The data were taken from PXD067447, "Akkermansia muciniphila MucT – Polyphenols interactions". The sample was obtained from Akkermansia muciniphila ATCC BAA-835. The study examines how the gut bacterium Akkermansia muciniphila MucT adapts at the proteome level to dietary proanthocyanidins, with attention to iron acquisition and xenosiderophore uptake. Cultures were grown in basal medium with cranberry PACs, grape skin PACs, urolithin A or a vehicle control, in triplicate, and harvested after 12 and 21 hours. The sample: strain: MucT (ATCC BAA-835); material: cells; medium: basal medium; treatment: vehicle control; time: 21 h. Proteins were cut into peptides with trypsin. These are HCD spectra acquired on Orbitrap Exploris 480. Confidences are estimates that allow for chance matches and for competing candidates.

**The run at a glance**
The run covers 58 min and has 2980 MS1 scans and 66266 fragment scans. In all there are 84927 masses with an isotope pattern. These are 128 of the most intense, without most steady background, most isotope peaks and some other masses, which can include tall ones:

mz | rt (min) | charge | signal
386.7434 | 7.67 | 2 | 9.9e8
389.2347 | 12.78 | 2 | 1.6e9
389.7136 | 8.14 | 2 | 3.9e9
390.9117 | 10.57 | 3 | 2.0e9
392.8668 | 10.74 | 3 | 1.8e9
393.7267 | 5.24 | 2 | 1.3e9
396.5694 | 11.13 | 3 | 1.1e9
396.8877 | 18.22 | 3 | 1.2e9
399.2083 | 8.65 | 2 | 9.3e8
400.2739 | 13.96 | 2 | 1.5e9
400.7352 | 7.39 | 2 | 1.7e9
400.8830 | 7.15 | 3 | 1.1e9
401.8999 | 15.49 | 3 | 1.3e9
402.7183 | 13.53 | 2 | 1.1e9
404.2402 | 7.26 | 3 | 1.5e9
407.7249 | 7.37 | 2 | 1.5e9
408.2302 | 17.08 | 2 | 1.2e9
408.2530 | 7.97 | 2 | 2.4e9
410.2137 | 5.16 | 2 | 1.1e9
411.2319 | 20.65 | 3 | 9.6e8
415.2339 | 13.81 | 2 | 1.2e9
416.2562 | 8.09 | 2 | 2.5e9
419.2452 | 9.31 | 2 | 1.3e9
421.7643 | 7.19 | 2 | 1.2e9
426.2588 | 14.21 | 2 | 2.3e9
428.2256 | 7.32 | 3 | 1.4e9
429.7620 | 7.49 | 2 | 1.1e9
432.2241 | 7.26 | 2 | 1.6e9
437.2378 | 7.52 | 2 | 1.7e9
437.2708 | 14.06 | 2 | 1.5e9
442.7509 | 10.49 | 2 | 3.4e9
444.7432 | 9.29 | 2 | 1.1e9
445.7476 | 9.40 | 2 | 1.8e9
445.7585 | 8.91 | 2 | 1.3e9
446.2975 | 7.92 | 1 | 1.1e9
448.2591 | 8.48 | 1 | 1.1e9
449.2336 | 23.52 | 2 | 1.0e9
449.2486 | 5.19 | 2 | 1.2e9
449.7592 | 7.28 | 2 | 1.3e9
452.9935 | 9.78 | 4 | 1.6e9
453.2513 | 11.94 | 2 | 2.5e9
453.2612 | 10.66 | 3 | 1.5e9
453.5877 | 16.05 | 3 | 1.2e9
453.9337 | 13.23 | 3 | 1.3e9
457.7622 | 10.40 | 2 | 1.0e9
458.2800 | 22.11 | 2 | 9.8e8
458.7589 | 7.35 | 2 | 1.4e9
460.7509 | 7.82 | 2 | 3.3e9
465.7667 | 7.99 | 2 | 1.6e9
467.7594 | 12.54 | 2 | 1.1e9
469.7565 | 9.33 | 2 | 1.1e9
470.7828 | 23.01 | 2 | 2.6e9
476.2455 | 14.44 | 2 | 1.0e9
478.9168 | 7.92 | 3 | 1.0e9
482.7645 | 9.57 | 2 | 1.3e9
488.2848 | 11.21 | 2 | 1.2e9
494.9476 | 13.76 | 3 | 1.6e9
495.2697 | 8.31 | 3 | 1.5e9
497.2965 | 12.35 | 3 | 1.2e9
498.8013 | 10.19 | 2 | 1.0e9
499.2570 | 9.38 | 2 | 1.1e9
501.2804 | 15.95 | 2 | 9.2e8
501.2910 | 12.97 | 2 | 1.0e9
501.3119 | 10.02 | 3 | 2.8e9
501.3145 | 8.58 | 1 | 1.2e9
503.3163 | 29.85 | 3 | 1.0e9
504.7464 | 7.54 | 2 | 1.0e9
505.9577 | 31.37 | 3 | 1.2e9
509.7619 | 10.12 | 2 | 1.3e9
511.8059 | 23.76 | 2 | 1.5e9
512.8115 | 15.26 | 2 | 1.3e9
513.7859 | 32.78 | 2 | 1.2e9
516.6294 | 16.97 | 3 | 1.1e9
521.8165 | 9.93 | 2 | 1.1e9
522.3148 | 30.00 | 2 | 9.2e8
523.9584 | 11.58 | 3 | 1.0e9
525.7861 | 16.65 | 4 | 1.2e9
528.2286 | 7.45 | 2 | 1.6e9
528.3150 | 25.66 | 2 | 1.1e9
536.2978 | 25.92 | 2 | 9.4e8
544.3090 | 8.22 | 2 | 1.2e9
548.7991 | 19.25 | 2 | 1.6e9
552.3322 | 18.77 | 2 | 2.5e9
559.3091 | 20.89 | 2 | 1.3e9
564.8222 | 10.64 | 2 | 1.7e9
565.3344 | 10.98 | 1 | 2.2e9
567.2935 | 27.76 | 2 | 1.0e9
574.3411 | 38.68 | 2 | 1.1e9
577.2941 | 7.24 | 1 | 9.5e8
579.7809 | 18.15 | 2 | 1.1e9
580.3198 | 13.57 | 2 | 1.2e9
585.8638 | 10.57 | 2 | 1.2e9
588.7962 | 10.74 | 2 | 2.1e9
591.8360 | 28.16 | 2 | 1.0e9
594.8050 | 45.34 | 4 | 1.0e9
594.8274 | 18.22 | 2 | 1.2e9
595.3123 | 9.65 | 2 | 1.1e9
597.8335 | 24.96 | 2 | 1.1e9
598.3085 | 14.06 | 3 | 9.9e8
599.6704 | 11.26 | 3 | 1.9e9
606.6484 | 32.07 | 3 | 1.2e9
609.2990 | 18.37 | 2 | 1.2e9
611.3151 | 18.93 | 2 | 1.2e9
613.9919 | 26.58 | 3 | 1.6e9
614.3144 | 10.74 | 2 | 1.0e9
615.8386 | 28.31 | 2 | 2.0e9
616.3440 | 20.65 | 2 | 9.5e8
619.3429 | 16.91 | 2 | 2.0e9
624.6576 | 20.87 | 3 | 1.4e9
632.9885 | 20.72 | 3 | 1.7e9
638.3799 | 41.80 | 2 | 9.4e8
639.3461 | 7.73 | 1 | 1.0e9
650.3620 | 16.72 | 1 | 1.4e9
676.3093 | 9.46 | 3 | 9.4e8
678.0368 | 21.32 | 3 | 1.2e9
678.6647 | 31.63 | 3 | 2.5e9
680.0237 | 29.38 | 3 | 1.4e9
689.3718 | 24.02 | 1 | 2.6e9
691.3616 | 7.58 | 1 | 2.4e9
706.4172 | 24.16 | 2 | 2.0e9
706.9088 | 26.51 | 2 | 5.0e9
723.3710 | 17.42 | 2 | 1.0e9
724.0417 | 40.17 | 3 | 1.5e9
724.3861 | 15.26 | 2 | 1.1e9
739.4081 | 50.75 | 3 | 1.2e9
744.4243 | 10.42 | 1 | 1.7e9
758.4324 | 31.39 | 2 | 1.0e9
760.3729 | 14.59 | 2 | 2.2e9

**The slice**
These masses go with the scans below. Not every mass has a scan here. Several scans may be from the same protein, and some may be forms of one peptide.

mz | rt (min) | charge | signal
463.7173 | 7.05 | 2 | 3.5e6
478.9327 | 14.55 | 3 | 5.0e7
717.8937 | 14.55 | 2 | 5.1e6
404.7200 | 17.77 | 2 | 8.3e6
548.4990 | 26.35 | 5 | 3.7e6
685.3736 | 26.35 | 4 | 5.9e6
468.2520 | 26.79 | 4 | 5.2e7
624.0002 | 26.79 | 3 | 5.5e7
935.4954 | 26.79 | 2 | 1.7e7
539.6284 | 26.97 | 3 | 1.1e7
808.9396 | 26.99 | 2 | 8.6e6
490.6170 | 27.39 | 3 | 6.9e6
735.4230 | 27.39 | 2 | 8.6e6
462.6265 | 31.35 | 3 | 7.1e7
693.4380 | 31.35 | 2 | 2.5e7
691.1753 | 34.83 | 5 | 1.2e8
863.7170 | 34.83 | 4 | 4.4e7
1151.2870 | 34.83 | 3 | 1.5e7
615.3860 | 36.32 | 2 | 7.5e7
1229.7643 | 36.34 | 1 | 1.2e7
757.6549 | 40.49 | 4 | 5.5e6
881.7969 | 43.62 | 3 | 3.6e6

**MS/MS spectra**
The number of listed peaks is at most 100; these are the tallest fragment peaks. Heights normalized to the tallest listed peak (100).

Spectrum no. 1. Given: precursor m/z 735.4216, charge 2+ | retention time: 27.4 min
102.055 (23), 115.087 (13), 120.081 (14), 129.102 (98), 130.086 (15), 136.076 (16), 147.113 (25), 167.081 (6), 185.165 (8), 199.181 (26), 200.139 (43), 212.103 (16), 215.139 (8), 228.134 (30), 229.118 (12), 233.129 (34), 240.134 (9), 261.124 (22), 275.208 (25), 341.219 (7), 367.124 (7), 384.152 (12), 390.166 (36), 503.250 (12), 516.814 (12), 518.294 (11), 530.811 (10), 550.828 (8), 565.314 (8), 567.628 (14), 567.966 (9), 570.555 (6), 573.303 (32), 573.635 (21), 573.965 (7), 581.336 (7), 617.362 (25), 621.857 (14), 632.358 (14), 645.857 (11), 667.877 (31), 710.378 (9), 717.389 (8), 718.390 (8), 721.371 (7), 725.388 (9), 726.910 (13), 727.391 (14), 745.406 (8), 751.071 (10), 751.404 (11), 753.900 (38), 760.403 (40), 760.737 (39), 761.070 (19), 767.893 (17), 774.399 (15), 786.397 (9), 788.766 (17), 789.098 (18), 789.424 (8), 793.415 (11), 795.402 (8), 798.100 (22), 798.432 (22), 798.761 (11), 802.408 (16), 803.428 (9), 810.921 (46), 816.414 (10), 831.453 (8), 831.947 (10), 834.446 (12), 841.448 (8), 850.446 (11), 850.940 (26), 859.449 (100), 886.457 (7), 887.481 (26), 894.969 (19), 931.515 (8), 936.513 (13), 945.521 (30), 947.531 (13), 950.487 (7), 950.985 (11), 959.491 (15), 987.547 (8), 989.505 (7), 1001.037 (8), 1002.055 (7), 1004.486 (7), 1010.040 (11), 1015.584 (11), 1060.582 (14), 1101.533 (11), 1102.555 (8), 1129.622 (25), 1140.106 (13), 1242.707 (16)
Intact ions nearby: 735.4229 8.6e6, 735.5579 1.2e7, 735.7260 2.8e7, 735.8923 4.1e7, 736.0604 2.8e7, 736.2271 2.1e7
Top candidate: NIINKIEQEQLK
Estimated confidence: 99%
From: Large ribosomal subunit protein bL19 (rplS, B2UM93)
Marked peaks:
- 102.055: imm E
- 129.102: y1-18
- 130.086: y1-17
- 147.113: y1
- 200.139: a2
- 228.134: b2
- 341.219: b3
- 565.314: y9^2+
- 621.857: y10^2+
- 726.910: precursor-17^2+
- 774.399: y6
- 887.481: y7
- 936.513: b8-17
- 1015.584: y8
- 1129.622: y9
- 1242.707: y10

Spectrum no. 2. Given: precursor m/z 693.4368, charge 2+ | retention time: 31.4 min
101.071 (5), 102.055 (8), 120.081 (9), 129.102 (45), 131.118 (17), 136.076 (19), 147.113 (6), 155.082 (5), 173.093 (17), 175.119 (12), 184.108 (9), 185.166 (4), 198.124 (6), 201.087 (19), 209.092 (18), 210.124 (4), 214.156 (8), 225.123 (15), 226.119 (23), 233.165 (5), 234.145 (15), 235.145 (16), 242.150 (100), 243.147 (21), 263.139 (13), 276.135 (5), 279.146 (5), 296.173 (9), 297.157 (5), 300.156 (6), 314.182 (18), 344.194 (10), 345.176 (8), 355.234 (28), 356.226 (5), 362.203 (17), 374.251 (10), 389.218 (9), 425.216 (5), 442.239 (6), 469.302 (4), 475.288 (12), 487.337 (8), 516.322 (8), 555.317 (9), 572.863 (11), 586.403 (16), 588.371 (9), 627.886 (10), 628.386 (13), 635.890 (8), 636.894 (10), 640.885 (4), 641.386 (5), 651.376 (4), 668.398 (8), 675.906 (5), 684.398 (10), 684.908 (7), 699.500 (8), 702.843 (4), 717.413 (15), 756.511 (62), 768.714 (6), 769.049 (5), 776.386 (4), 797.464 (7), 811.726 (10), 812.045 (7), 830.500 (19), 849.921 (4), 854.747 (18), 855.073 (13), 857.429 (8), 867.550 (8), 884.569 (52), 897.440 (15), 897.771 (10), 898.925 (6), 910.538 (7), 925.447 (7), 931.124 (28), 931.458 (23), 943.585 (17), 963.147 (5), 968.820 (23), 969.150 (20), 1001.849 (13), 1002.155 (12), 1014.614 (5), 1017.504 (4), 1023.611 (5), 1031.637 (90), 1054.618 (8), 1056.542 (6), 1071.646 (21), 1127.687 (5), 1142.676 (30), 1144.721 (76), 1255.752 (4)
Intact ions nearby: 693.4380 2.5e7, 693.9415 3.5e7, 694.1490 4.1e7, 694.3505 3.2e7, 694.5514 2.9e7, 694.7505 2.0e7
Top candidate: IQIFQGIVIAKR
Estimated confidence: 99%
From: Large ribosomal subunit protein bL19 (rplS, B2UM93)
Marked peaks:
- 101.071: imm Q
- 120.081: imm F
- 175.119: y1
- 214.156: a2
- 225.123: b2-17
- 242.150: b2
- 355.234: b3
- 374.251: y3
- 389.218: int. QIF
- 487.337: y4
- 516.322: y9^2+
- 572.863: y10^2+
- 586.403: y5
- 628.386: y11-17^2+
- 636.894: y11^2+
- 756.511: y7
- 867.550: y8-17
- 884.569: y8
- 1014.614: y9-17
- 1031.637: y9
- 1127.687: y10-17
- 1144.721: y10
- 1255.752: y11-17
Likely also present: NKAQLIELIQSK/2 at m/z 692.91, with y1 147.113, y2 234.145, b2 243.147, b3 314.182, y3 362.203, b4 442.239, y4 475.288, y5 588.371, y6 717.413, y7 830.500, b8 910.538, y8 943.585, y9 1071.646, y10 1142.676

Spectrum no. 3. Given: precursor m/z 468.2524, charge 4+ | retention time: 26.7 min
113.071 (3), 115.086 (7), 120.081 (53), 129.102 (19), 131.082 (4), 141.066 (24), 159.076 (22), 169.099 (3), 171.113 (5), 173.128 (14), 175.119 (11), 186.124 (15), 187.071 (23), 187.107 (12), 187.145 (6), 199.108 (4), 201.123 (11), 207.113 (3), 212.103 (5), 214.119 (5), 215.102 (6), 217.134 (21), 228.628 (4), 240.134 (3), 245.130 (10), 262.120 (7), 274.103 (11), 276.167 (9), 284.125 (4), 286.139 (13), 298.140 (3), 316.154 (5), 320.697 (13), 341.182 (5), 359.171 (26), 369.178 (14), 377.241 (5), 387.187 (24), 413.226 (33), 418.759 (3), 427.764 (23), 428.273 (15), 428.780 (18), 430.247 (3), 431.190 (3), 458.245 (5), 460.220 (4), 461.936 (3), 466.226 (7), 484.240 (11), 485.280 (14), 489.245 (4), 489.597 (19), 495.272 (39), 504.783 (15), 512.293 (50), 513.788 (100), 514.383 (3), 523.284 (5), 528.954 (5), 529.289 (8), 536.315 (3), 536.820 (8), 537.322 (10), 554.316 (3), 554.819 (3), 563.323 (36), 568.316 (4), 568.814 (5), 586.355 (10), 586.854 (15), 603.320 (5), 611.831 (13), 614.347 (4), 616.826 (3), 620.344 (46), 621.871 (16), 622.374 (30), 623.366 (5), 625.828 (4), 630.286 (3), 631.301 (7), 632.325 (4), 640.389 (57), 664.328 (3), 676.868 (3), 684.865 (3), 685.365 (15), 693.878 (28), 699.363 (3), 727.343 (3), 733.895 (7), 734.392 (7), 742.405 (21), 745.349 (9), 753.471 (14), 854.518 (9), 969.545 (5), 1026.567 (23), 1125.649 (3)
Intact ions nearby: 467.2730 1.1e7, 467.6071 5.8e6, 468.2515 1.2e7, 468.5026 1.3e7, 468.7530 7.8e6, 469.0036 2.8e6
Top candidate: ADVTPFNVGDTIKVHTR
Estimated confidence: 99%
From: Large ribosomal subunit protein bL19 (rplS, B2UM93)
Marked peaks:
- 120.081: imm F
- 159.076: a2
- 171.113: int. TP-28
- 173.128: int. VT-28
- 175.119: y1
- 186.124: int. NV-28
- 187.071: b2
- 187.107: int. DV-28
- 199.108: int. TP
- 201.123: int. VT
- 214.119: int. NV
- 215.102: int. DV
- 217.134: int. PF-28
- 245.130: int. PF
- 262.120: int. FN
- 274.103: int. GDT
- 276.167: y2
- 286.139: b3
- 320.697: y5^2+
- 359.171: int. PFN
- 369.178: b4-18
- 377.241: y6^2+
- 387.187: b4
- 413.226: y3
- 418.759: y7-18^2+
- 427.764: y7^2+
- 460.220: int. TPFN
- 466.226: b5-18
- 484.240: b5
- 485.280: y8^2+
- 495.272: y13^3+
- 504.783: y9-18^2+
- 512.293: y4
- 513.788: y9^2+
- 528.954: y14^3+
- 529.289: y14^3+ isotope
- 554.316: y10-18^2+
- 554.819: y10-18^2+ isotope
- 563.323: y10^2+
- 611.831: y11-17^2+
- 620.344: y11^2+
- 622.374: y5-18
- 623.366: y5-17
- 630.286: int. PFNVGD
- 640.389: y5
- 685.365: y12-17^2+
- 693.878: y12^2+
- 727.343: b7-18
- 733.895: y13-17^2+
- 734.392: y13-17^2+ isotope
- 742.405: y13^2+
- 745.349: b7
- 753.471: y6
- 854.518: y7
- 969.545: y8
- 1026.567: y9

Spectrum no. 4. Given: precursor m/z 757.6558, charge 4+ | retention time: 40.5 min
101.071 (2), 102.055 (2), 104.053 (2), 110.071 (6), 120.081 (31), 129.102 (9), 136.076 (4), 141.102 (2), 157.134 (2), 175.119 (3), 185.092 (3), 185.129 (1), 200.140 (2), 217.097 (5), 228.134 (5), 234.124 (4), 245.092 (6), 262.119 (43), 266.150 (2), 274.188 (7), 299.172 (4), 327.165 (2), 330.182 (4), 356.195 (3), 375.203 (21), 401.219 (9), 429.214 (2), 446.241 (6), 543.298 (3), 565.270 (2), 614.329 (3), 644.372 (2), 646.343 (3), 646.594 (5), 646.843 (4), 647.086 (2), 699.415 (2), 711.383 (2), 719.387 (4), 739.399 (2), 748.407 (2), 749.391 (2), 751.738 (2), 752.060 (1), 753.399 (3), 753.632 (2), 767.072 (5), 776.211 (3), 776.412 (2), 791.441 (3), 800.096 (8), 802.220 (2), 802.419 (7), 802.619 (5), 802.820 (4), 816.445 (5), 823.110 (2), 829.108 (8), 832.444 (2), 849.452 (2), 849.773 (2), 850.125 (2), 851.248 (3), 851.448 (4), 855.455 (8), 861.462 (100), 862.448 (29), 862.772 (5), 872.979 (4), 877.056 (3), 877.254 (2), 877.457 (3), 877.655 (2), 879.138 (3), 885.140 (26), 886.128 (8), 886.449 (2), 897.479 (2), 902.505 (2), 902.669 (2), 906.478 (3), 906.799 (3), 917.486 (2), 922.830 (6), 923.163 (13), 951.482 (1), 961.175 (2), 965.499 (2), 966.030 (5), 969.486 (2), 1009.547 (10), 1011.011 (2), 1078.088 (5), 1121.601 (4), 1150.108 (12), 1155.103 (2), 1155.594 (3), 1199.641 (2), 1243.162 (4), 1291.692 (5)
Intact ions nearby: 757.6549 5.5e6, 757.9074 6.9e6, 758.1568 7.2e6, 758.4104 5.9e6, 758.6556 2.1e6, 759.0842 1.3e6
Top candidate: FNLAPSVGSHSWLSSLLRQEVGMKEVR
Estimated confidence: 99%
From: Peptidase C51 domain-containing protein (Amuc_0614, B2UPH4)
Marked peaks:
- 101.071: imm Q
- 102.055: imm E
- 104.053: imm M
- 110.071: imm H
- 120.081: imm F
- 157.134: int. LA-28
- 175.119: y1
- 185.092: int. PS
- 185.129: int. LA
- 200.140: int. NL-28
- 228.134: int. NL
- 234.124: a2
- 245.092: b2-17
- 262.119: b2
- 274.188: y2
- 299.172: int. NLA
- 375.203: b3
- 401.219: y7-17^2+
- 429.214: b4-17
- 446.241: b4
- 543.298: b5
- 565.270: int. PSVGSH
- 711.383: b7-18
- 719.387: y6
- 753.399: precursor-17^4+
- 767.072: y20^3+
- 800.096: y21^3+
- 816.445: y14^2+
- 829.108: y22^3+
- 861.462: y23^3+
- 872.979: y15^2+
- 885.140: y24^3+
- 922.830: y25^3+
- 923.163: y25^3+ isotope
- 966.030: y16^2+
- 1009.547: y17^2+
- 1078.088: y18^2+
- 1121.601: y19^2+
- 1150.108: y20^2+
- 1155.103: b21^2+
- 1155.594: b21^2+ isotope
- 1199.641: y21^2+
- 1243.162: y22^2+
- 1291.692: y23^2+

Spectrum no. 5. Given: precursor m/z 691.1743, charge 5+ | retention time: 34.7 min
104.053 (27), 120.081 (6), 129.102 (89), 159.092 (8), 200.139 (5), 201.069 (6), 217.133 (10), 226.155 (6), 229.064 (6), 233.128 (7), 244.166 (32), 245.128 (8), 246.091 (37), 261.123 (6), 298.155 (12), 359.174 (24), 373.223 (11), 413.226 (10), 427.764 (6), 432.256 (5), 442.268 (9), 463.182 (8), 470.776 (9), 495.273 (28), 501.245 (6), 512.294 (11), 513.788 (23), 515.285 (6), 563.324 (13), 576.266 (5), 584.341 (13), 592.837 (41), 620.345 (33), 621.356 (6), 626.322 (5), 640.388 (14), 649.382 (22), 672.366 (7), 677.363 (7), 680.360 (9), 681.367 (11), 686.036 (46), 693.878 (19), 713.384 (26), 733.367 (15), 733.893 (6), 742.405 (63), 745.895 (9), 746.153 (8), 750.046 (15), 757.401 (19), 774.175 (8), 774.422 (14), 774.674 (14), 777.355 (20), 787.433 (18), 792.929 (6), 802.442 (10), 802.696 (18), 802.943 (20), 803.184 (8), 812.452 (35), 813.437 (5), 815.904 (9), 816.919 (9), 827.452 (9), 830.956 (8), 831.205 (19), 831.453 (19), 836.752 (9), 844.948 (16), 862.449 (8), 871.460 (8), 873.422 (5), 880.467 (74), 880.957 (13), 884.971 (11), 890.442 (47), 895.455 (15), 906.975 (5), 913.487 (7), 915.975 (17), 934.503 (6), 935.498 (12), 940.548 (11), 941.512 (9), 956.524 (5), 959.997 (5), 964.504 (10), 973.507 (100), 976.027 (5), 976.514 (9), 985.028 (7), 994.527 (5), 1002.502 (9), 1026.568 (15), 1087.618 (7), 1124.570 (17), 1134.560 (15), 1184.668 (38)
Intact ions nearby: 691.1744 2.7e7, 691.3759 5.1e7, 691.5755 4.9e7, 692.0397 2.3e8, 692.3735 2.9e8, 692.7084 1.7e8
Relative to scan 3, this peptide measures about 1581.85 Da heavier. The peaks in common include scan 3's y7^2+, y9, y9^2+, y10^2+, y11^2+, y12^2+, y13^2+ and y13^3+.
Top candidate: MNIINKIEQEQLKADVTPFNVGDTIKVHTR
Estimated confidence: 99%
From: Large ribosomal subunit protein bL19 (rplS, B2UM93)
Marked peaks:
- 104.053: imm M
- 120.081: imm F
- 229.064: b2-17
- 246.091: b2
- 359.174: b3
- 413.226: y3
- 427.764: y7^2+
- 495.273: y13^3+
- 512.294: y4
- 513.788: y9^2+
- 563.324: y10^2+
- 620.345: y11^2+
- 640.388: y5
- 693.878: y12^2+
- 733.893: y13-17^2+
- 742.405: y13^2+
- 792.929: y14^2+
- 827.452: b14^2+
- 884.971: b15^2+
- 913.487: y24^3+
- 934.503: b16^2+
- 935.498: y17^2+
- 956.524: b8
- 976.027: b17-18^2+
- 976.514: b17-17^2+
- 985.028: b17^2+
- 1026.568: y9
Likely also present: KWADFEIPFKVEAAPTPK/3 at m/z 692.04, with y2 244.166, y4 442.268, b4 501.245, y6 584.341, y7 713.384, b6 777.355, y8 812.452, b7 890.442, y9 940.548, y10 1087.618, b9 1134.560, y11 1184.668

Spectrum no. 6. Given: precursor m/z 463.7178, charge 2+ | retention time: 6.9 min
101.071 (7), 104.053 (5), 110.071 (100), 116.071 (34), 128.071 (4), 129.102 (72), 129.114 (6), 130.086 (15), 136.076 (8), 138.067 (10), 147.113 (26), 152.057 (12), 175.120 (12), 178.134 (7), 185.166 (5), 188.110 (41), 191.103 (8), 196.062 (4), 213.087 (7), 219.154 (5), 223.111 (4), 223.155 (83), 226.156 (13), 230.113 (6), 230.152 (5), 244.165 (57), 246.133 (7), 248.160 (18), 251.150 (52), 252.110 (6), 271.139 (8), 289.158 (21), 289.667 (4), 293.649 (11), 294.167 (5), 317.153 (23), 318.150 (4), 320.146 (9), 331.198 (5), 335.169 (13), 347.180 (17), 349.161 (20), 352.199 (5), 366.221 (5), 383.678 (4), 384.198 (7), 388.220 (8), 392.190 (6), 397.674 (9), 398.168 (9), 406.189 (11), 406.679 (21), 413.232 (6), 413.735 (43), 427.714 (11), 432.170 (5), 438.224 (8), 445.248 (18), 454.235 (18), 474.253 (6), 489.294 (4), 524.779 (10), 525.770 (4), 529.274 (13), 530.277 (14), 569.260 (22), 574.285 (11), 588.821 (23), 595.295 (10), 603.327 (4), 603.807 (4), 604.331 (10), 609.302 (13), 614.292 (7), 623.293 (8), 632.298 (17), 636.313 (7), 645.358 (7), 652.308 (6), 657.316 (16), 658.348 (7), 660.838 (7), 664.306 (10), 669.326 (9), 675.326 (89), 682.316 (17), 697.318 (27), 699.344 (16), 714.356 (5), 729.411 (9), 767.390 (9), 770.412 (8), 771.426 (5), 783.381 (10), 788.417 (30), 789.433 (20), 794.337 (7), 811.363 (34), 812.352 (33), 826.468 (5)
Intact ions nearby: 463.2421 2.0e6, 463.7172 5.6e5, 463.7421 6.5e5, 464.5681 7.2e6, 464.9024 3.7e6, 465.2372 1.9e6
Top candidate: RHSGMQNP
Estimated confidence: 98%
From: Peptidase C51 domain-containing protein (Amuc_0614, B2UPH4)
Marked peaks:
- 101.071: imm Q
- 104.053: imm M
- 110.071: imm H
- 116.071: y1
- 129.114: a1
- 213.087: y2-17
- 230.113: y2
- 294.167: b2
- 349.161: b6^2+
- 397.674: b7-17^2+
- 406.189: b7^2+
- 438.224: b4
- 569.260: b5
- 669.326: a6
- 697.318: b6
- 794.337: b7-17
- 811.363: b7
Likely also present: HITGEGSPK/2 at m/z 463.24, with y1 147.113, y2 244.165, b2 251.150, y3 331.198, b3 352.199, y4 388.220, y6 574.285, y7 675.326, b7 682.316, y8 788.417

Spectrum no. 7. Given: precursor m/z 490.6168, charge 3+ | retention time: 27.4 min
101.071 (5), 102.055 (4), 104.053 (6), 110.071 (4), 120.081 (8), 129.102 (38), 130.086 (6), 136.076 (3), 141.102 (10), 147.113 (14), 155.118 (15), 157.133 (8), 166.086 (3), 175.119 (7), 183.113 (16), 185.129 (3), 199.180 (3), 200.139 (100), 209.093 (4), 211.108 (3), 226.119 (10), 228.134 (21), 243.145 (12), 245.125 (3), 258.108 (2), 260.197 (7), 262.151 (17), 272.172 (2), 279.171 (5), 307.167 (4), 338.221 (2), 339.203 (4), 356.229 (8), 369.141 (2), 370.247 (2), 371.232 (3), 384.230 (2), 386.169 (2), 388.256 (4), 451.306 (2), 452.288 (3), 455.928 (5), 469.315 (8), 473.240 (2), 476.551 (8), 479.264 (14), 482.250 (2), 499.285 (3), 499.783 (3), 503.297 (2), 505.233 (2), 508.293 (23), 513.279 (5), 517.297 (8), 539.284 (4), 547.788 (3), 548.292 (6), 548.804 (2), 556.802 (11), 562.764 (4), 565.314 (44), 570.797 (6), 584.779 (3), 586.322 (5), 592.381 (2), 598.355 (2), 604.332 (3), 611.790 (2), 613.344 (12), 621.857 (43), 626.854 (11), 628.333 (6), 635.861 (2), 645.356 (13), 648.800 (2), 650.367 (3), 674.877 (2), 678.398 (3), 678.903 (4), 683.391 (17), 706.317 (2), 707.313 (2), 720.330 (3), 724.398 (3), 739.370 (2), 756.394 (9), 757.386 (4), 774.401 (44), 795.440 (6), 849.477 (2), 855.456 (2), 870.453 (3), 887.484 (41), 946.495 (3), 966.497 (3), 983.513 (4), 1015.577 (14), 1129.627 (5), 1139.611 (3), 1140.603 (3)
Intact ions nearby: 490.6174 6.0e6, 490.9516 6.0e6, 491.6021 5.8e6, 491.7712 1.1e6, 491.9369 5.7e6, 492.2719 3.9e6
The same neutral mass as scan 1, in a different charge state and at about the same time. Recurring here: scan 1's b2, y1, y6, y7, y8, y9, y9^2+ and y10^2+.
Top candidate: NIINKIEQEQLK
Estimated confidence: 99%
From: Large ribosomal subunit protein bL19 (rplS, B2UM93)
Marked peaks:
- 101.071: imm Q
- 102.055: imm E
- 129.102: y1-18
- 130.086: y1-17
- 147.113: y1
- 200.139: a2
- 211.108: b2-17
- 228.134: b2
- 243.145: int. NK
- 258.108: int. EQ
- 260.197: y2
- 356.229: int. INK
- 370.247: y3-18
- 371.232: y3-17
- 386.169: int. QEQ
- 388.256: y3
- 469.315: int. IINK
- 499.285: y4-18
- 499.783: y8-17^2+
- 508.293: y8^2+
- 517.297: y4
- 556.802: y9-17^2+
- 565.314: y9^2+
- 613.344: y10-17^2+
- 621.857: y10^2+
- 628.333: y5-17
- 645.356: y5
- 678.398: y11^2+
- 678.903: y11^2+ isotope
- 756.394: y6-18
- 774.401: y6
- 870.453: y7-17
- 887.484: y7
- 1015.577: y8
- 1129.627: y9

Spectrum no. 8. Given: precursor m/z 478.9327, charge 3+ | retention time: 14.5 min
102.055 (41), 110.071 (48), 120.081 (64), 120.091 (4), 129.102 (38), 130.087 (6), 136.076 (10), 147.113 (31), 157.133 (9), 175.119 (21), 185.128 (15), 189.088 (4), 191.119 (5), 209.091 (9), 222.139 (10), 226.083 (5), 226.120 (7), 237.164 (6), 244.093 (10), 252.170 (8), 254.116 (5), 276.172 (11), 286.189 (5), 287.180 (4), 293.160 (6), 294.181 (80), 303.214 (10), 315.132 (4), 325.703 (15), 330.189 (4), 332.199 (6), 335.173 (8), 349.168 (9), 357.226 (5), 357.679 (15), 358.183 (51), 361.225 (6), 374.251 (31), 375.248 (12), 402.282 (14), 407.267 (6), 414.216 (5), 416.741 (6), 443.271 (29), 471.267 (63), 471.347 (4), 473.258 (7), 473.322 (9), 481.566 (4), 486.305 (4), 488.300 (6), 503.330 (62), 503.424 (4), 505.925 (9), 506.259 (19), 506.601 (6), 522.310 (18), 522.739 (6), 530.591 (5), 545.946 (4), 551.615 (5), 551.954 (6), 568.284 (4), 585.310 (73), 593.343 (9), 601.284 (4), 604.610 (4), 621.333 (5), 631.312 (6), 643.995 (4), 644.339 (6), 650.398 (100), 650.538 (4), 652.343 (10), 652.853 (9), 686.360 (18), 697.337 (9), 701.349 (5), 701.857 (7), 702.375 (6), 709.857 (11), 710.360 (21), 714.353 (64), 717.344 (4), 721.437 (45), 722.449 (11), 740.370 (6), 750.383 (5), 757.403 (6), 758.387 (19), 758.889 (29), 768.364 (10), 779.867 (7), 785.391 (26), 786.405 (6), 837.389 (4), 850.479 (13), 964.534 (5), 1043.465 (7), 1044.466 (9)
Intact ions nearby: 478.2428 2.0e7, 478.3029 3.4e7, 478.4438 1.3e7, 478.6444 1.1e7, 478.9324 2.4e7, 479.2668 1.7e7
Top candidate: RGSGINEAFTVRK
Estimated confidence: 99%
From: Large ribosomal subunit protein bL19 (rplS, B2UM93)
Marked peaks:
- 102.055: imm E
- 120.081: imm F
- 129.102: y1-18
- 130.087: y1-17
- 147.113: y1
- 226.083: int. NE-18
- 244.093: int. NE
- 252.170: y4^2+
- 286.189: y2-17
- 293.160: b6^2+
- 303.214: y2
- 315.132: int. NEA
- 325.703: y5^2+
- 330.189: a4
- 349.168: b7-17^2+
- 357.226: int. TVR
- 357.679: b7^2+
- 358.183: b4
- 361.225: y6^2+
- 402.282: y3
- 416.741: y7-18^2+
- 443.271: a5
- 471.267: b5
- 473.258: precursor-17^3+
- 486.305: y4-17
- 503.330: y4
- 568.284: b6-17
- 585.310: b6
- 650.398: y5
- 686.360: a7
- 714.353: b7
- 721.437: y6
- 768.364: b8-17
- 785.391: b8
- 850.479: y7

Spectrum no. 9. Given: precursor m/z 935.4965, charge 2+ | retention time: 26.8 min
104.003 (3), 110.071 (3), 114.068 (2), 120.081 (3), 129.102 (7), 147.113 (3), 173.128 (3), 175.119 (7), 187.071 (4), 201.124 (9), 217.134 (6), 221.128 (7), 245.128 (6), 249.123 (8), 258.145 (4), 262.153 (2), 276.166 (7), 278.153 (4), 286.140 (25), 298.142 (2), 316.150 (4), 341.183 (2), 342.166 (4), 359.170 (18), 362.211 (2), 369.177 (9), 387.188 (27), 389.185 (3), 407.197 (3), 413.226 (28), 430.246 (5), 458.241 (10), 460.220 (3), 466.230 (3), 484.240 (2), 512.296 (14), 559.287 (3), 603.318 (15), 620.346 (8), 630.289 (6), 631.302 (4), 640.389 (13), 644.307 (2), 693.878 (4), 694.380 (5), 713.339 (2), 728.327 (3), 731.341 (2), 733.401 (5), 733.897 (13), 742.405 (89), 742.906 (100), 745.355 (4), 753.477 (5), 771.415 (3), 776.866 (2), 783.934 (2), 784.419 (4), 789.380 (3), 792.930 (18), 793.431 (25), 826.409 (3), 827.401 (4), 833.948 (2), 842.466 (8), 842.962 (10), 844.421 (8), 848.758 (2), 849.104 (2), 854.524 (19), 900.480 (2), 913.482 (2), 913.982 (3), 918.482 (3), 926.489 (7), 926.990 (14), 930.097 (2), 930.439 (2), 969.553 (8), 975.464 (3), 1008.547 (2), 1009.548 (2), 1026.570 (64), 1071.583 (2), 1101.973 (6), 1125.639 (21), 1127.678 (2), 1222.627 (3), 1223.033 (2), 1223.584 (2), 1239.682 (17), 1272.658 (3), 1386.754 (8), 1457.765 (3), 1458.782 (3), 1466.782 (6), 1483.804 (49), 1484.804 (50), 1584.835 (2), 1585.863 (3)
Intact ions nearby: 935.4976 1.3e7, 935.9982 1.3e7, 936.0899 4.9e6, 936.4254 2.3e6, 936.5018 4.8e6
Same neutral mass as scan 3, in a different charge state and at about the same time. Recurring here: that scan's y5, y6, y7, y8, y9, y11^2+, y12^2+ and y13^2+.
Top candidate: ADVTPFNVGDTIKVHTR
Estimated confidence: 99%
From: Large ribosomal subunit protein bL19 (rplS, B2UM93)
Marked peaks:
- 110.071: imm H
- 120.081: imm F
- 173.128: int. VT-28
- 175.119: y1
- 187.071: b2
- 201.124: int. VT
- 217.134: int. PF-28
- 245.128: int. PF
- 258.145: a3
- 276.166: y2
- 286.140: b3
- 298.142: int. DVT-18
- 316.150: int. DVT
- 359.170: int. PFN
- 369.177: b4-18
- 387.188: b4
- 413.226: y3
- 458.241: int. PFNV
- 460.220: int. TPFN
- 466.230: b5-18
- 484.240: b5
- 512.296: y4
- 620.346: y11^2+
- 630.289: int. PFNVGD
- 640.389: y5
- 693.878: y12^2+
- 694.380: y12^2+ isotope
- 728.327: b7-17
- 733.401: y13-18^2+
- 733.897: y13-17^2+
- 742.405: y13^2+
- 742.906: y13^2+ isotope
- 745.355: b7
- 753.477: y6
- 784.419: y14-17^2+
- 792.930: y14^2+
- 793.431: y14^2+ isotope
- 826.409: b8-18
- 827.401: b8-17
- 833.948: y15-17^2+
- 842.466: y15^2+
- 842.962: y15^2+ isotope
- 844.421: b8
- 854.524: y7
- 926.489: precursor-18^2+
- 926.990: precursor-17^2+
- 969.553: y8
- 1009.548: y9-17
- 1026.570: y9
- 1125.639: y10
- 1239.682: y11
- 1386.754: y12
- 1457.765: b14
- 1466.782: y13-17
- 1483.804: y13
- 1484.804: y13 isotope

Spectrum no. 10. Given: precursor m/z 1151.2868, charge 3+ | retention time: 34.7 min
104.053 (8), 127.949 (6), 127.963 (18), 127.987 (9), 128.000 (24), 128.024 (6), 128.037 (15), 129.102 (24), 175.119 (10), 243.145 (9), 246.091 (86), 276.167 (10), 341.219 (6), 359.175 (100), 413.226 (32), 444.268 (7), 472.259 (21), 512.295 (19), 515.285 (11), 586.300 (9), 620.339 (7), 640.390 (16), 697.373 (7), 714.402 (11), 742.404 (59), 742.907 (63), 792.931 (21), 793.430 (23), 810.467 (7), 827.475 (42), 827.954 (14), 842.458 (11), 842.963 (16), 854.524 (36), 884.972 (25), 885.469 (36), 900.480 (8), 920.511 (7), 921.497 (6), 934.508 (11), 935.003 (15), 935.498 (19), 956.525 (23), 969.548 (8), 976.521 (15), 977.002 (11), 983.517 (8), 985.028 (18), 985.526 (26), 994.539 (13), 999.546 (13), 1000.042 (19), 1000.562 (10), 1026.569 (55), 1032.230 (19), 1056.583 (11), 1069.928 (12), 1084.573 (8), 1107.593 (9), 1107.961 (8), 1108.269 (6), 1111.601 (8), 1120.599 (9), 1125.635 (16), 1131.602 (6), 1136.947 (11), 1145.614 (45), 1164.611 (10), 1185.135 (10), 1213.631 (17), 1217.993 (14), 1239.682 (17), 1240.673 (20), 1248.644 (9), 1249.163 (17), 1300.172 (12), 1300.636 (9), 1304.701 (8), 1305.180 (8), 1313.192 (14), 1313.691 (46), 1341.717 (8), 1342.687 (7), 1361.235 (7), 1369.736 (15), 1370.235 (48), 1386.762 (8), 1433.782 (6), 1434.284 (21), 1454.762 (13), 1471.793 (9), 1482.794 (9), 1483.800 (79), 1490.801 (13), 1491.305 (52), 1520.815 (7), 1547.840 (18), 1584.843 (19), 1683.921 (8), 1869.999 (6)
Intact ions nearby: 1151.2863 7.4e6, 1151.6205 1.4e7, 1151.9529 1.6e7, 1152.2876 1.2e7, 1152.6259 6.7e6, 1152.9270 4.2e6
The same neutral mass as scan 5, at another charge and at about the same time. Recurring here: that scan's y3, y4, y5, y9, y11^2+, y13^2+, y14^2+ and y17^2+.
Top candidate: MNIINKIEQEQLKADVTPFNVGDTIKVHTR
Estimated confidence: 99%
From: Large ribosomal subunit protein bL19 (rplS, B2UM93)
Marked peaks:
- 104.053: imm M
- 175.119: y1
- 243.145: int. NK
- 246.091: b2
- 276.167: y2
- 341.219: int. NII
- 359.175: b3
- 413.226: y3
- 472.259: b4
- 512.295: y4
- 586.300: b5
- 620.339: y11^2+
- 640.390: y5
- 697.373: b6-17
- 714.402: b6
- 742.404: y13^2+
- 742.907: y13^2+ isotope
- 792.931: y14^2+
- 793.430: y14^2+ isotope
- 810.467: b7-17
- 827.475: b7
- 842.458: y15^2+
- 842.963: y15^2+ isotope
- 854.524: y7
- 884.972: b15^2+
- 885.469: b15^2+ isotope
- 934.508: b16^2+
- 935.003: b16^2+ isotope
- 935.498: y17^2+
- 956.525: b8
- 969.548: y8
- 976.521: b17-17^2+
- 985.028: b17^2+
- 985.526: b17^2+ isotope
- 999.546: y18^2+
- 1000.042: y18^2+ isotope
- 1026.569: y9
- 1056.583: a9
- 1084.573: b9
- 1111.601: y20-17^2+
- 1125.635: y10
- 1145.614: precursor-17^3+
- 1213.631: b10
- 1239.682: y11
- 1313.192: y23^2+
- 1361.235: y24-17^2+
- 1369.736: y24^2+
- 1370.235: y24^2+ isotope
- 1386.762: y12
- 1433.782: y25^2+
- 1454.762: b12
- 1483.800: y13
- 1490.801: y26^2+
- 1584.843: y14
- 1683.921: y15
- 1869.999: y17

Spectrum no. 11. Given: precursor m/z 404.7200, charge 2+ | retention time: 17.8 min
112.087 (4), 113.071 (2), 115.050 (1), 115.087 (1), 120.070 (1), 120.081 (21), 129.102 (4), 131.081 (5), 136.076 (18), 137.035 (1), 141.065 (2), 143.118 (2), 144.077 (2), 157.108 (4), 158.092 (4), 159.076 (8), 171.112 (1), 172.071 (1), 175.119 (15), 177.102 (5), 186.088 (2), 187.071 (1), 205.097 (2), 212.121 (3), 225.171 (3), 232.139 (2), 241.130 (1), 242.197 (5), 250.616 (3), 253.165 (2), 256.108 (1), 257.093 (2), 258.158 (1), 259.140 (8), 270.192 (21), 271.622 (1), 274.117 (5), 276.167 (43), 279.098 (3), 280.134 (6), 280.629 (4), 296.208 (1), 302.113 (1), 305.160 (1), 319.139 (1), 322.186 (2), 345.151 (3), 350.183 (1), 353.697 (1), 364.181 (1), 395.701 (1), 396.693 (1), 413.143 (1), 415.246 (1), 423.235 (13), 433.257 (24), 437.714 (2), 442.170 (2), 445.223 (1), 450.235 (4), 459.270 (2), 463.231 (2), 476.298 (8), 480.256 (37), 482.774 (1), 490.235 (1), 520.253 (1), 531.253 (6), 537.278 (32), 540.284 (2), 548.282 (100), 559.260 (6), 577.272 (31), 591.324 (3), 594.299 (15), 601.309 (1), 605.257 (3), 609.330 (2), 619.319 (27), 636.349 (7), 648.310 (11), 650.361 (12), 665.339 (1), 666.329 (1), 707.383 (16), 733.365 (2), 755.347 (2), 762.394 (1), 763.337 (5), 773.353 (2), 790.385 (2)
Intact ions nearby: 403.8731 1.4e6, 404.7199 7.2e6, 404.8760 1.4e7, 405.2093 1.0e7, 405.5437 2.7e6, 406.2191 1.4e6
Top candidate: TGLSQFR
Estimated confidence: 99%
From: Peptidase C51 domain-containing protein (Amuc_0614, B2UPH4)
Marked peaks:
- 112.087: imm R-17
- 120.081: imm F
- 131.081: a2
- 141.065: b2-18
- 157.108: y1-18
- 158.092: y1-17
- 159.076: b2
- 175.119: y1
- 305.160: y2-17
- 322.186: y2
- 520.253: y4-17
- 537.278: y4
- 650.361: y5
- 707.383: y6
Likely also present: RLYDANGFTR/3 at m/z 404.88, with b2 270.192, y2 276.167, y3 423.235, b3 433.257, y4 480.256, b4 548.282, y5 594.299, b5 619.319, y6 665.339, b6 733.365, b7 790.385

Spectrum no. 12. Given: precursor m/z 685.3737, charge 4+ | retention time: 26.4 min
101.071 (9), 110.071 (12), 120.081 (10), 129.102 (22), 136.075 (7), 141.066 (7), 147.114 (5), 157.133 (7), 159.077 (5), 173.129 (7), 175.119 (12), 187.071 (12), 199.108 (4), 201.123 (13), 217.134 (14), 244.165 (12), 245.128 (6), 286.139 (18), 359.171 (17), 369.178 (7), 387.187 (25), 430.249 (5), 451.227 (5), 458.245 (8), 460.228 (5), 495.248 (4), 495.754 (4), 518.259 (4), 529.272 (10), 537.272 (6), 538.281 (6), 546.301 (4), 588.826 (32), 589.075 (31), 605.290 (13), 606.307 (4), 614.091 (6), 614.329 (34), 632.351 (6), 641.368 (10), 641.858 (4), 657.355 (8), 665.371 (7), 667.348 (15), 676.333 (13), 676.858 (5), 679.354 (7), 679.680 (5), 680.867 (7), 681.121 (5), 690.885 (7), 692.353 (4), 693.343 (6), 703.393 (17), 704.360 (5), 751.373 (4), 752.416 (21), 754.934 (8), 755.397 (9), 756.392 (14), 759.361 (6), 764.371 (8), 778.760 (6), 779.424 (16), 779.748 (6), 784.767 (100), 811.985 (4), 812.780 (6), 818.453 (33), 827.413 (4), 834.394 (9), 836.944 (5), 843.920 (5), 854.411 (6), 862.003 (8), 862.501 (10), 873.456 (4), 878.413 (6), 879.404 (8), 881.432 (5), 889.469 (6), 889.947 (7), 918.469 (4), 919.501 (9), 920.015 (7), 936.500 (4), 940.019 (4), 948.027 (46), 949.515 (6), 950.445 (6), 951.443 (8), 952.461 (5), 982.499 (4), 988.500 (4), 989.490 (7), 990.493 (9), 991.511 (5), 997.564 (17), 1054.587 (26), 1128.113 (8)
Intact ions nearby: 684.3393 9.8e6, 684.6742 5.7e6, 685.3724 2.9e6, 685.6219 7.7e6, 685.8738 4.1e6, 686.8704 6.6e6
Against scan 3, this peptide measures about 868.49 Da heavier. Shared peaks include scan 3's b2, b3, b4 and y1. Moved by the same mass, divided by the ion's charge: scan 3's y5^2+ to 754.934 (y13^2+ here), y7^2+ to 862.003 (y15^2+ here), y8^2+ to 919.501 (y16^2+ here), y9^2+ to 948.027 (y17^2+ here), y10^2+ to 997.564 (y18^2+ here).
Top candidate: ADVTPFNVGDTIKVHTRVIEGGKER
Estimated confidence: 99%
From: Large ribosomal subunit protein bL19 (rplS, B2UM93)
Marked peaks:
- 110.071: imm H
- 120.081: imm F
- 159.077: a2
- 173.129: int. VT-28
- 175.119: y1
- 187.071: b2
- 199.108: int. TP
- 201.123: int. VT
- 217.134: int. PF-28
- 245.128: int. PF
- 286.139: b3
- 359.171: int. PFN
- 369.178: b4-18
- 387.187: b4
- 529.272: y5-17
- 546.301: y5
- 632.351: y17^3+
- 665.371: y18^3+
- 680.867: precursor-18^4+
- 681.121: precursor-17^4+
- 690.885: y12^2+
- 703.393: y19^3+
- 752.416: y20^3+
- 754.934: y13^2+
- 784.767: y21^3+
- 818.453: y22^3+
- 862.003: y15^2+
- 862.501: y15^2+ isotope
- 919.501: y16^2+
- 948.027: y17^2+
- 997.564: y18^2+
- 1054.587: y19^2+
- 1128.113: y20^2+

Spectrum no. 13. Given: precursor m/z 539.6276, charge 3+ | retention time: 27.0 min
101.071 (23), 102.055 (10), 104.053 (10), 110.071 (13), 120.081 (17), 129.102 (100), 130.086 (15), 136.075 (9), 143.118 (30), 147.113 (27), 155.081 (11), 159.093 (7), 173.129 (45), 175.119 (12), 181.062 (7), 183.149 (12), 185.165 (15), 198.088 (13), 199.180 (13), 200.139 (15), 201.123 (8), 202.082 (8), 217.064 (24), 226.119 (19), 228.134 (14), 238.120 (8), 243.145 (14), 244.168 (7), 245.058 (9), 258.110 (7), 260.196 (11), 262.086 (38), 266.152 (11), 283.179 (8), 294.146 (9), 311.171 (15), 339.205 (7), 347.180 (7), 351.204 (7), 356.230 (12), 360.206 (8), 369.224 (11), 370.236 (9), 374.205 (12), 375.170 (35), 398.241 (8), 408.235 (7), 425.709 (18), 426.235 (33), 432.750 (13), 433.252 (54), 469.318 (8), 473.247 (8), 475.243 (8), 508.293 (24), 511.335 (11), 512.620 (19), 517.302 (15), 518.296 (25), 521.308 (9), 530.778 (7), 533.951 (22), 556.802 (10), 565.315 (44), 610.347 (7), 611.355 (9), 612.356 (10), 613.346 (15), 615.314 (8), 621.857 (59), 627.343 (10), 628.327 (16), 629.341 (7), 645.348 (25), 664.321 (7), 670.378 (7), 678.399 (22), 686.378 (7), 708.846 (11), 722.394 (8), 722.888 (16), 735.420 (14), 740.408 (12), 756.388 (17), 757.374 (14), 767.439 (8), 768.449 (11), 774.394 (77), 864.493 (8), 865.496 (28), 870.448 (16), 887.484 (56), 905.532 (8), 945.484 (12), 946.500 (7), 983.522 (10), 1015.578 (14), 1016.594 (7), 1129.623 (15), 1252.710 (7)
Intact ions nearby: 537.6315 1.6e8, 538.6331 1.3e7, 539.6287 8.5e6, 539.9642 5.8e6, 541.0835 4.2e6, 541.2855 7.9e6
Against scan 1, the neutral mass is about 147.03 Da heavier. The peaks in common include scan 1's y1, y6, y7, y8, y9, y9^2+ and y10^2+. Shifted by that mass: that scan's b2 to 375.170 (b3 here).
Top candidate: M(ox)NIINKIEQEQLK
Estimated confidence: 99%
From: Large ribosomal subunit protein bL19 (rplS, B2UM93)
Marked peaks:
- 101.071: imm Q
- 102.055: imm E
- 104.053: imm M
- 129.102: y1-18
- 130.086: y1-17
- 147.113: y1
- 198.088: b2-64
- 245.058: b2-17
- 260.196: y2
- 262.086: b2
- 311.171: b3-64
- 356.230: int. INK
- 375.170: b3
- 508.293: y8^2+
- 517.302: y4
- 518.296: precursor-64^3+
- 533.951: precursor-17^3+
- 556.802: y9-17^2+
- 565.315: y9^2+
- 613.346: y10-17^2+
- 615.314: b10^2+
- 621.857: y10^2+
- 627.343: y5-18
- 628.327: y5-17
- 678.399: y11^2+
- 735.420: y12^2+
- 756.388: y6-18
- 757.374: y6-17
- 774.394: y6
- 887.484: y7
- 1015.578: y8
- 1129.623: y9

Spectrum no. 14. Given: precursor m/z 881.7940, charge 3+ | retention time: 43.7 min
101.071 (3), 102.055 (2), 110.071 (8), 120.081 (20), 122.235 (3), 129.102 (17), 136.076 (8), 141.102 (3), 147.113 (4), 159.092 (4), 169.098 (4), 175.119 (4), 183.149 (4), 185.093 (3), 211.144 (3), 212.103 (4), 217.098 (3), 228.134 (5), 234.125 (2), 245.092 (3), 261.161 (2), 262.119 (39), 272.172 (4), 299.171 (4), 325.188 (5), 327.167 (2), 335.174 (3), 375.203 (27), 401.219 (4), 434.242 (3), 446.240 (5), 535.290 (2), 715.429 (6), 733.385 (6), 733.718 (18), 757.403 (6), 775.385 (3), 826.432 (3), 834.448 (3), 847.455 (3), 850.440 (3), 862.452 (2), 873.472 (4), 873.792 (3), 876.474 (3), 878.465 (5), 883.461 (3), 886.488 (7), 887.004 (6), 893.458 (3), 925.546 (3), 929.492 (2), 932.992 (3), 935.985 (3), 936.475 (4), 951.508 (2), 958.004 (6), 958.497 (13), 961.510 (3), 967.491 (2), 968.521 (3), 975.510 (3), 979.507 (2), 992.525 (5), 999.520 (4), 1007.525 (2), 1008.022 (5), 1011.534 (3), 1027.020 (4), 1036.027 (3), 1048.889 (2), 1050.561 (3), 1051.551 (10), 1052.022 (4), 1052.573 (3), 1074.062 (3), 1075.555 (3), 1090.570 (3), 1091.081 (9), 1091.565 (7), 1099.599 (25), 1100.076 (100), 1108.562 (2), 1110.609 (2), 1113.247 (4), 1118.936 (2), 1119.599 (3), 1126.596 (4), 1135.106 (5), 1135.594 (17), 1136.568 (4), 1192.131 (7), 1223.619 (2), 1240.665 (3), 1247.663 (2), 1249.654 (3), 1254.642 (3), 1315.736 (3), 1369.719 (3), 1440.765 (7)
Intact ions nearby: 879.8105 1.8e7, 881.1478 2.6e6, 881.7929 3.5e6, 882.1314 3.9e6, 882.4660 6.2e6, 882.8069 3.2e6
Against scan 4, this peptide measures about 384.23 Da lighter. The peaks in common include scan 4's b2, b3 and b4. Shifted by that mass, divided by the ion's charge: scan 4's y19^2+ to 929.492 (y16^2+ here), y20^2+ to 958.004 (y17^2+ here), y21^2+ to 1007.525 (y18^2+ here).
Top candidate: FNLAPSVGSHSWLSSLLRQEVGMK
Estimated confidence: 90%
From: Peptidase C51 domain-containing protein (Amuc_0614, B2UPH4)
Marked peaks:
- 101.071: imm Q
- 102.055: imm E
- 110.071: imm H
- 120.081: imm F
- 129.102: y1-18
- 147.113: y1
- 159.092: imm W
- 234.125: a2
- 245.092: b2-17
- 262.119: b2
- 299.171: int. NLA
- 335.174: y3
- 375.203: b3
- 434.242: y4
- 446.240: b4
- 847.455: y7
- 929.492: y16^2+
- 958.004: y17^2+
- 968.521: b18-17^2+
- 1007.525: y18^2+
- 1008.022: y18^2+ isotope
- 1090.570: y20-18^2+
- 1091.081: y20-17^2+
- 1126.596: y21-17^2+
- 1135.106: y21^2+
- 1247.663: y11

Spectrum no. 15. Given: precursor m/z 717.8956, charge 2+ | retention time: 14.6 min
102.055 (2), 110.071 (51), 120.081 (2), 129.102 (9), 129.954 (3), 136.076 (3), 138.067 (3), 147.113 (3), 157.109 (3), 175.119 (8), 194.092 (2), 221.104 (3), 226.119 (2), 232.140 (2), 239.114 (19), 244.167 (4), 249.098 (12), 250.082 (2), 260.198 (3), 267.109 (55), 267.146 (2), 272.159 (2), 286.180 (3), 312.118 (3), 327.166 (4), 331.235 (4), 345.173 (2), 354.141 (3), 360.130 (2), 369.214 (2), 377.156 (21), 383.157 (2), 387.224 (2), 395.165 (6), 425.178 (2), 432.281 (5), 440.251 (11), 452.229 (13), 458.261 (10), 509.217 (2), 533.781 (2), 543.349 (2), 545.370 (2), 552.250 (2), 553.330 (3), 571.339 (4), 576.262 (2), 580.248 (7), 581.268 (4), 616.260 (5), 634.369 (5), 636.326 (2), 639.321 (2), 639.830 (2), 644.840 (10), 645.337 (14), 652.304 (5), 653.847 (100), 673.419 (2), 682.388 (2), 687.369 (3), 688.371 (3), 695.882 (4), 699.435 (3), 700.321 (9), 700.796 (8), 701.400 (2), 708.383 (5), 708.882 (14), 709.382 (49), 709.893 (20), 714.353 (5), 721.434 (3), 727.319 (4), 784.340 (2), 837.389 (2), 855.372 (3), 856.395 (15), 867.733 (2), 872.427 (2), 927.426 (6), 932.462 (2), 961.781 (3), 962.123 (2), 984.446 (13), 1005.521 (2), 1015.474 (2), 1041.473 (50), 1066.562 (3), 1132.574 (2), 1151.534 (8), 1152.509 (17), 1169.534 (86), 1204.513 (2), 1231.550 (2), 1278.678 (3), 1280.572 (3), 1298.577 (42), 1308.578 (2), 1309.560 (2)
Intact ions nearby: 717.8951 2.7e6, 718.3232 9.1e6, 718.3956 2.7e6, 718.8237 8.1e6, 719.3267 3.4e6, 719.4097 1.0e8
Same neutral mass as scan 8, at another charge and at about the same time. The peaks in common include scan 8's b7, y1 and y6.
Top candidate: RGSGINEAFTVRK
Estimated confidence: 90%
From: Large ribosomal subunit protein bL19 (rplS, B2UM93)
Marked peaks:
- 102.055: imm E
- 120.081: imm F
- 129.102: y1-18
- 147.113: y1
- 636.326: b12-17^2+
- 644.840: b12^2+
- 645.337: b12^2+ isotope
- 708.882: precursor-18^2+
- 709.382: precursor-17^2+
- 714.353: b7
- 721.434: y6
- 932.462: b9
- 1132.574: b11
- 1278.678: y12
Likely also present: HEQGGAFGAEGYGR/2 at m/z 718.33, with y1 175.119, y2 232.140, b2 267.109, b3 395.165, b6 580.248, y5 581.268, y6 652.304, b7 727.319, b8 784.340, b9 855.372, y8 856.395, y9 927.426, y10 984.446, y11 1041.473, y12 1169.534, y13 1298.577

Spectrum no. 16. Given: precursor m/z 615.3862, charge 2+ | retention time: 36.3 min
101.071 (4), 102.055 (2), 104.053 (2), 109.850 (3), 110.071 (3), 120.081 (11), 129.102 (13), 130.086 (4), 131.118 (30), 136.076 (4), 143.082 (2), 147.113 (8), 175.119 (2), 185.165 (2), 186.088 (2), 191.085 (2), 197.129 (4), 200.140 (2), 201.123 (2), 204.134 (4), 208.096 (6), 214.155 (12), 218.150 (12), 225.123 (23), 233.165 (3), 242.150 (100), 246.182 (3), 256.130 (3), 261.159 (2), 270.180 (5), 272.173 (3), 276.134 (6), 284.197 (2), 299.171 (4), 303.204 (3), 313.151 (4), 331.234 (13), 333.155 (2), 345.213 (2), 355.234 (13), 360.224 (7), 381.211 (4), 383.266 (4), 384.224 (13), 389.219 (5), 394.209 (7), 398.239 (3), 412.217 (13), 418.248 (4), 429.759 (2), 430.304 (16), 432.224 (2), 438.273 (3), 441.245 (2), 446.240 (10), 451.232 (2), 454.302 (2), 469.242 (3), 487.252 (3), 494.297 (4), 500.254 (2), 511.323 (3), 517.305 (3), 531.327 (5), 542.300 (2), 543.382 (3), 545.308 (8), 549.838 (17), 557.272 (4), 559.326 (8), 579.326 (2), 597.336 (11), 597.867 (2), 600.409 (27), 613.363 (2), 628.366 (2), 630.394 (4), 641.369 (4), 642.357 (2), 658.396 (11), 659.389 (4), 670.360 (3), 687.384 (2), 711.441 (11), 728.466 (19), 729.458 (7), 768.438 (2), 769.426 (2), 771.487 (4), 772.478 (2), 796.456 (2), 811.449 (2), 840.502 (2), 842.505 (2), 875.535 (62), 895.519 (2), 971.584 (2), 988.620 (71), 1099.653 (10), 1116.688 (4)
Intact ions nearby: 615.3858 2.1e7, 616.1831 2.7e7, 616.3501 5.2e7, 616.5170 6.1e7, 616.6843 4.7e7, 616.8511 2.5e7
Against scan 2, the neutral mass is about 156.10 Da lighter. The peaks in common include that scan's b2 and b3. Shifted by that mass: that scan's y3 to 218.150 (y2 here), y4 to 331.234 (y3 here), y5 to 430.304 (y4 here), y7 to 600.409 (y6 here), y8 to 728.466 (y7 here).
Top candidate: IQIFQGIVIAK
Estimated confidence: 99%
From: Large ribosomal subunit protein bL19 (rplS, B2UM93)
Marked peaks:
- 101.071: imm Q
- 120.081: imm F
- 129.102: y1-18
- 130.086: y1-17
- 147.113: y1
- 186.088: int. QG
- 200.140: y2-18
- 201.123: y2-17
- 214.155: a2
- 218.150: y2
- 225.123: b2-17
- 233.165: int. IF-28
- 242.150: b2
- 261.159: int. IF
- 270.180: int. GIV
- 276.134: int. FQ
- 284.197: int. VIA
- 299.171: int. QGI
- 331.234: y3
- 333.155: int. FQG
- 355.234: b3
- 383.266: int. GIVI
- 389.219: int. QIF
- 398.239: int. QGIV
- 429.759: y8-17^2+
- 430.304: y4
- 438.273: y8^2+
- 446.240: int. IFQG
- 543.382: y5
- 600.409: y6
- 659.389: a6
- 670.360: b6-17
- 687.384: b6
- 711.441: y7-17
- 728.466: y7
- 875.535: y8
- 971.584: y9-17
- 988.620: y9
- 1099.653: y10-17
- 1116.688: y10

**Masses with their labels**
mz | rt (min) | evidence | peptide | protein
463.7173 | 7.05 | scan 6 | RHSGMQNP | Peptidase C51 domain-containing protein (B2UPH4)
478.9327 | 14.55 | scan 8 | RGSGINEAFTVRK | rplS
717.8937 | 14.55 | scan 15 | RGSGINEAFTVRK | rplS
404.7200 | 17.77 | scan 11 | TGLSQFR | Peptidase C51 domain-containing protein (B2UPH4)
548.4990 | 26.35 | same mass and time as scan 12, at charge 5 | ADVTPFNVGDTIKVHTRVIEGGKER | rplS
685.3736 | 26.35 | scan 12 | ADVTPFNVGDTIKVHTRVIEGGKER | rplS
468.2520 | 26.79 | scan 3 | ADVTPFNVGDTIKVHTR | rplS
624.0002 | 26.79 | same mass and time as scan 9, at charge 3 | ADVTPFNVGDTIKVHTR | rplS
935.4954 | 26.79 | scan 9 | ADVTPFNVGDTIKVHTR | rplS
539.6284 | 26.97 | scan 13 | M(ox)NIINKIEQEQLK | rplS
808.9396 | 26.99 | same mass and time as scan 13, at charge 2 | M(ox)NIINKIEQEQLK | rplS
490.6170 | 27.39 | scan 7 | NIINKIEQEQLK | rplS
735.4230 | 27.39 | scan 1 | NIINKIEQEQLK | rplS
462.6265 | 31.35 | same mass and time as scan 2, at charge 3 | IQIFQGIVIAKR | rplS
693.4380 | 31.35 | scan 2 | IQIFQGIVIAKR | rplS
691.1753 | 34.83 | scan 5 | MNIINKIEQEQLKADVTPFNVGDTIKVHTR | rplS
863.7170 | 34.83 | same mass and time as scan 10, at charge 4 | MNIINKIEQEQLKADVTPFNVGDTIKVHTR | rplS
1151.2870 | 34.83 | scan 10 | MNIINKIEQEQLKADVTPFNVGDTIKVHTR | rplS
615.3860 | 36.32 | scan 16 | IQIFQGIVIAK | rplS
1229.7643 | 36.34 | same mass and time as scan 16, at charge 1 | IQIFQGIVIAK | rplS
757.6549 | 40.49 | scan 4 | FNLAPSVGSHSWLSSLLRQEVGMKEVR | Peptidase C51 domain-containing protein (B2UPH4)
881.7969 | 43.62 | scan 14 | FNLAPSVGSHSWLSSLLRQEVGMK | Peptidase C51 domain-containing protein (B2UPH4)

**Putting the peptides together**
- Scans 1, 2, 3, 5, 7, 8, 9, 10, 12, 13, 15 and 16: 8 peptides of Large ribosomal subunit protein bL19 (rplS, B2UM93). These scans cover residues 1-62 of its 115 residues.
- Scans 4, 6, 11 and 14: 4 peptides of Peptidase C51 domain-containing protein (Amuc_0614, B2UPH4). These scans cover residues 45-51 and 234-268 of its 268 residues.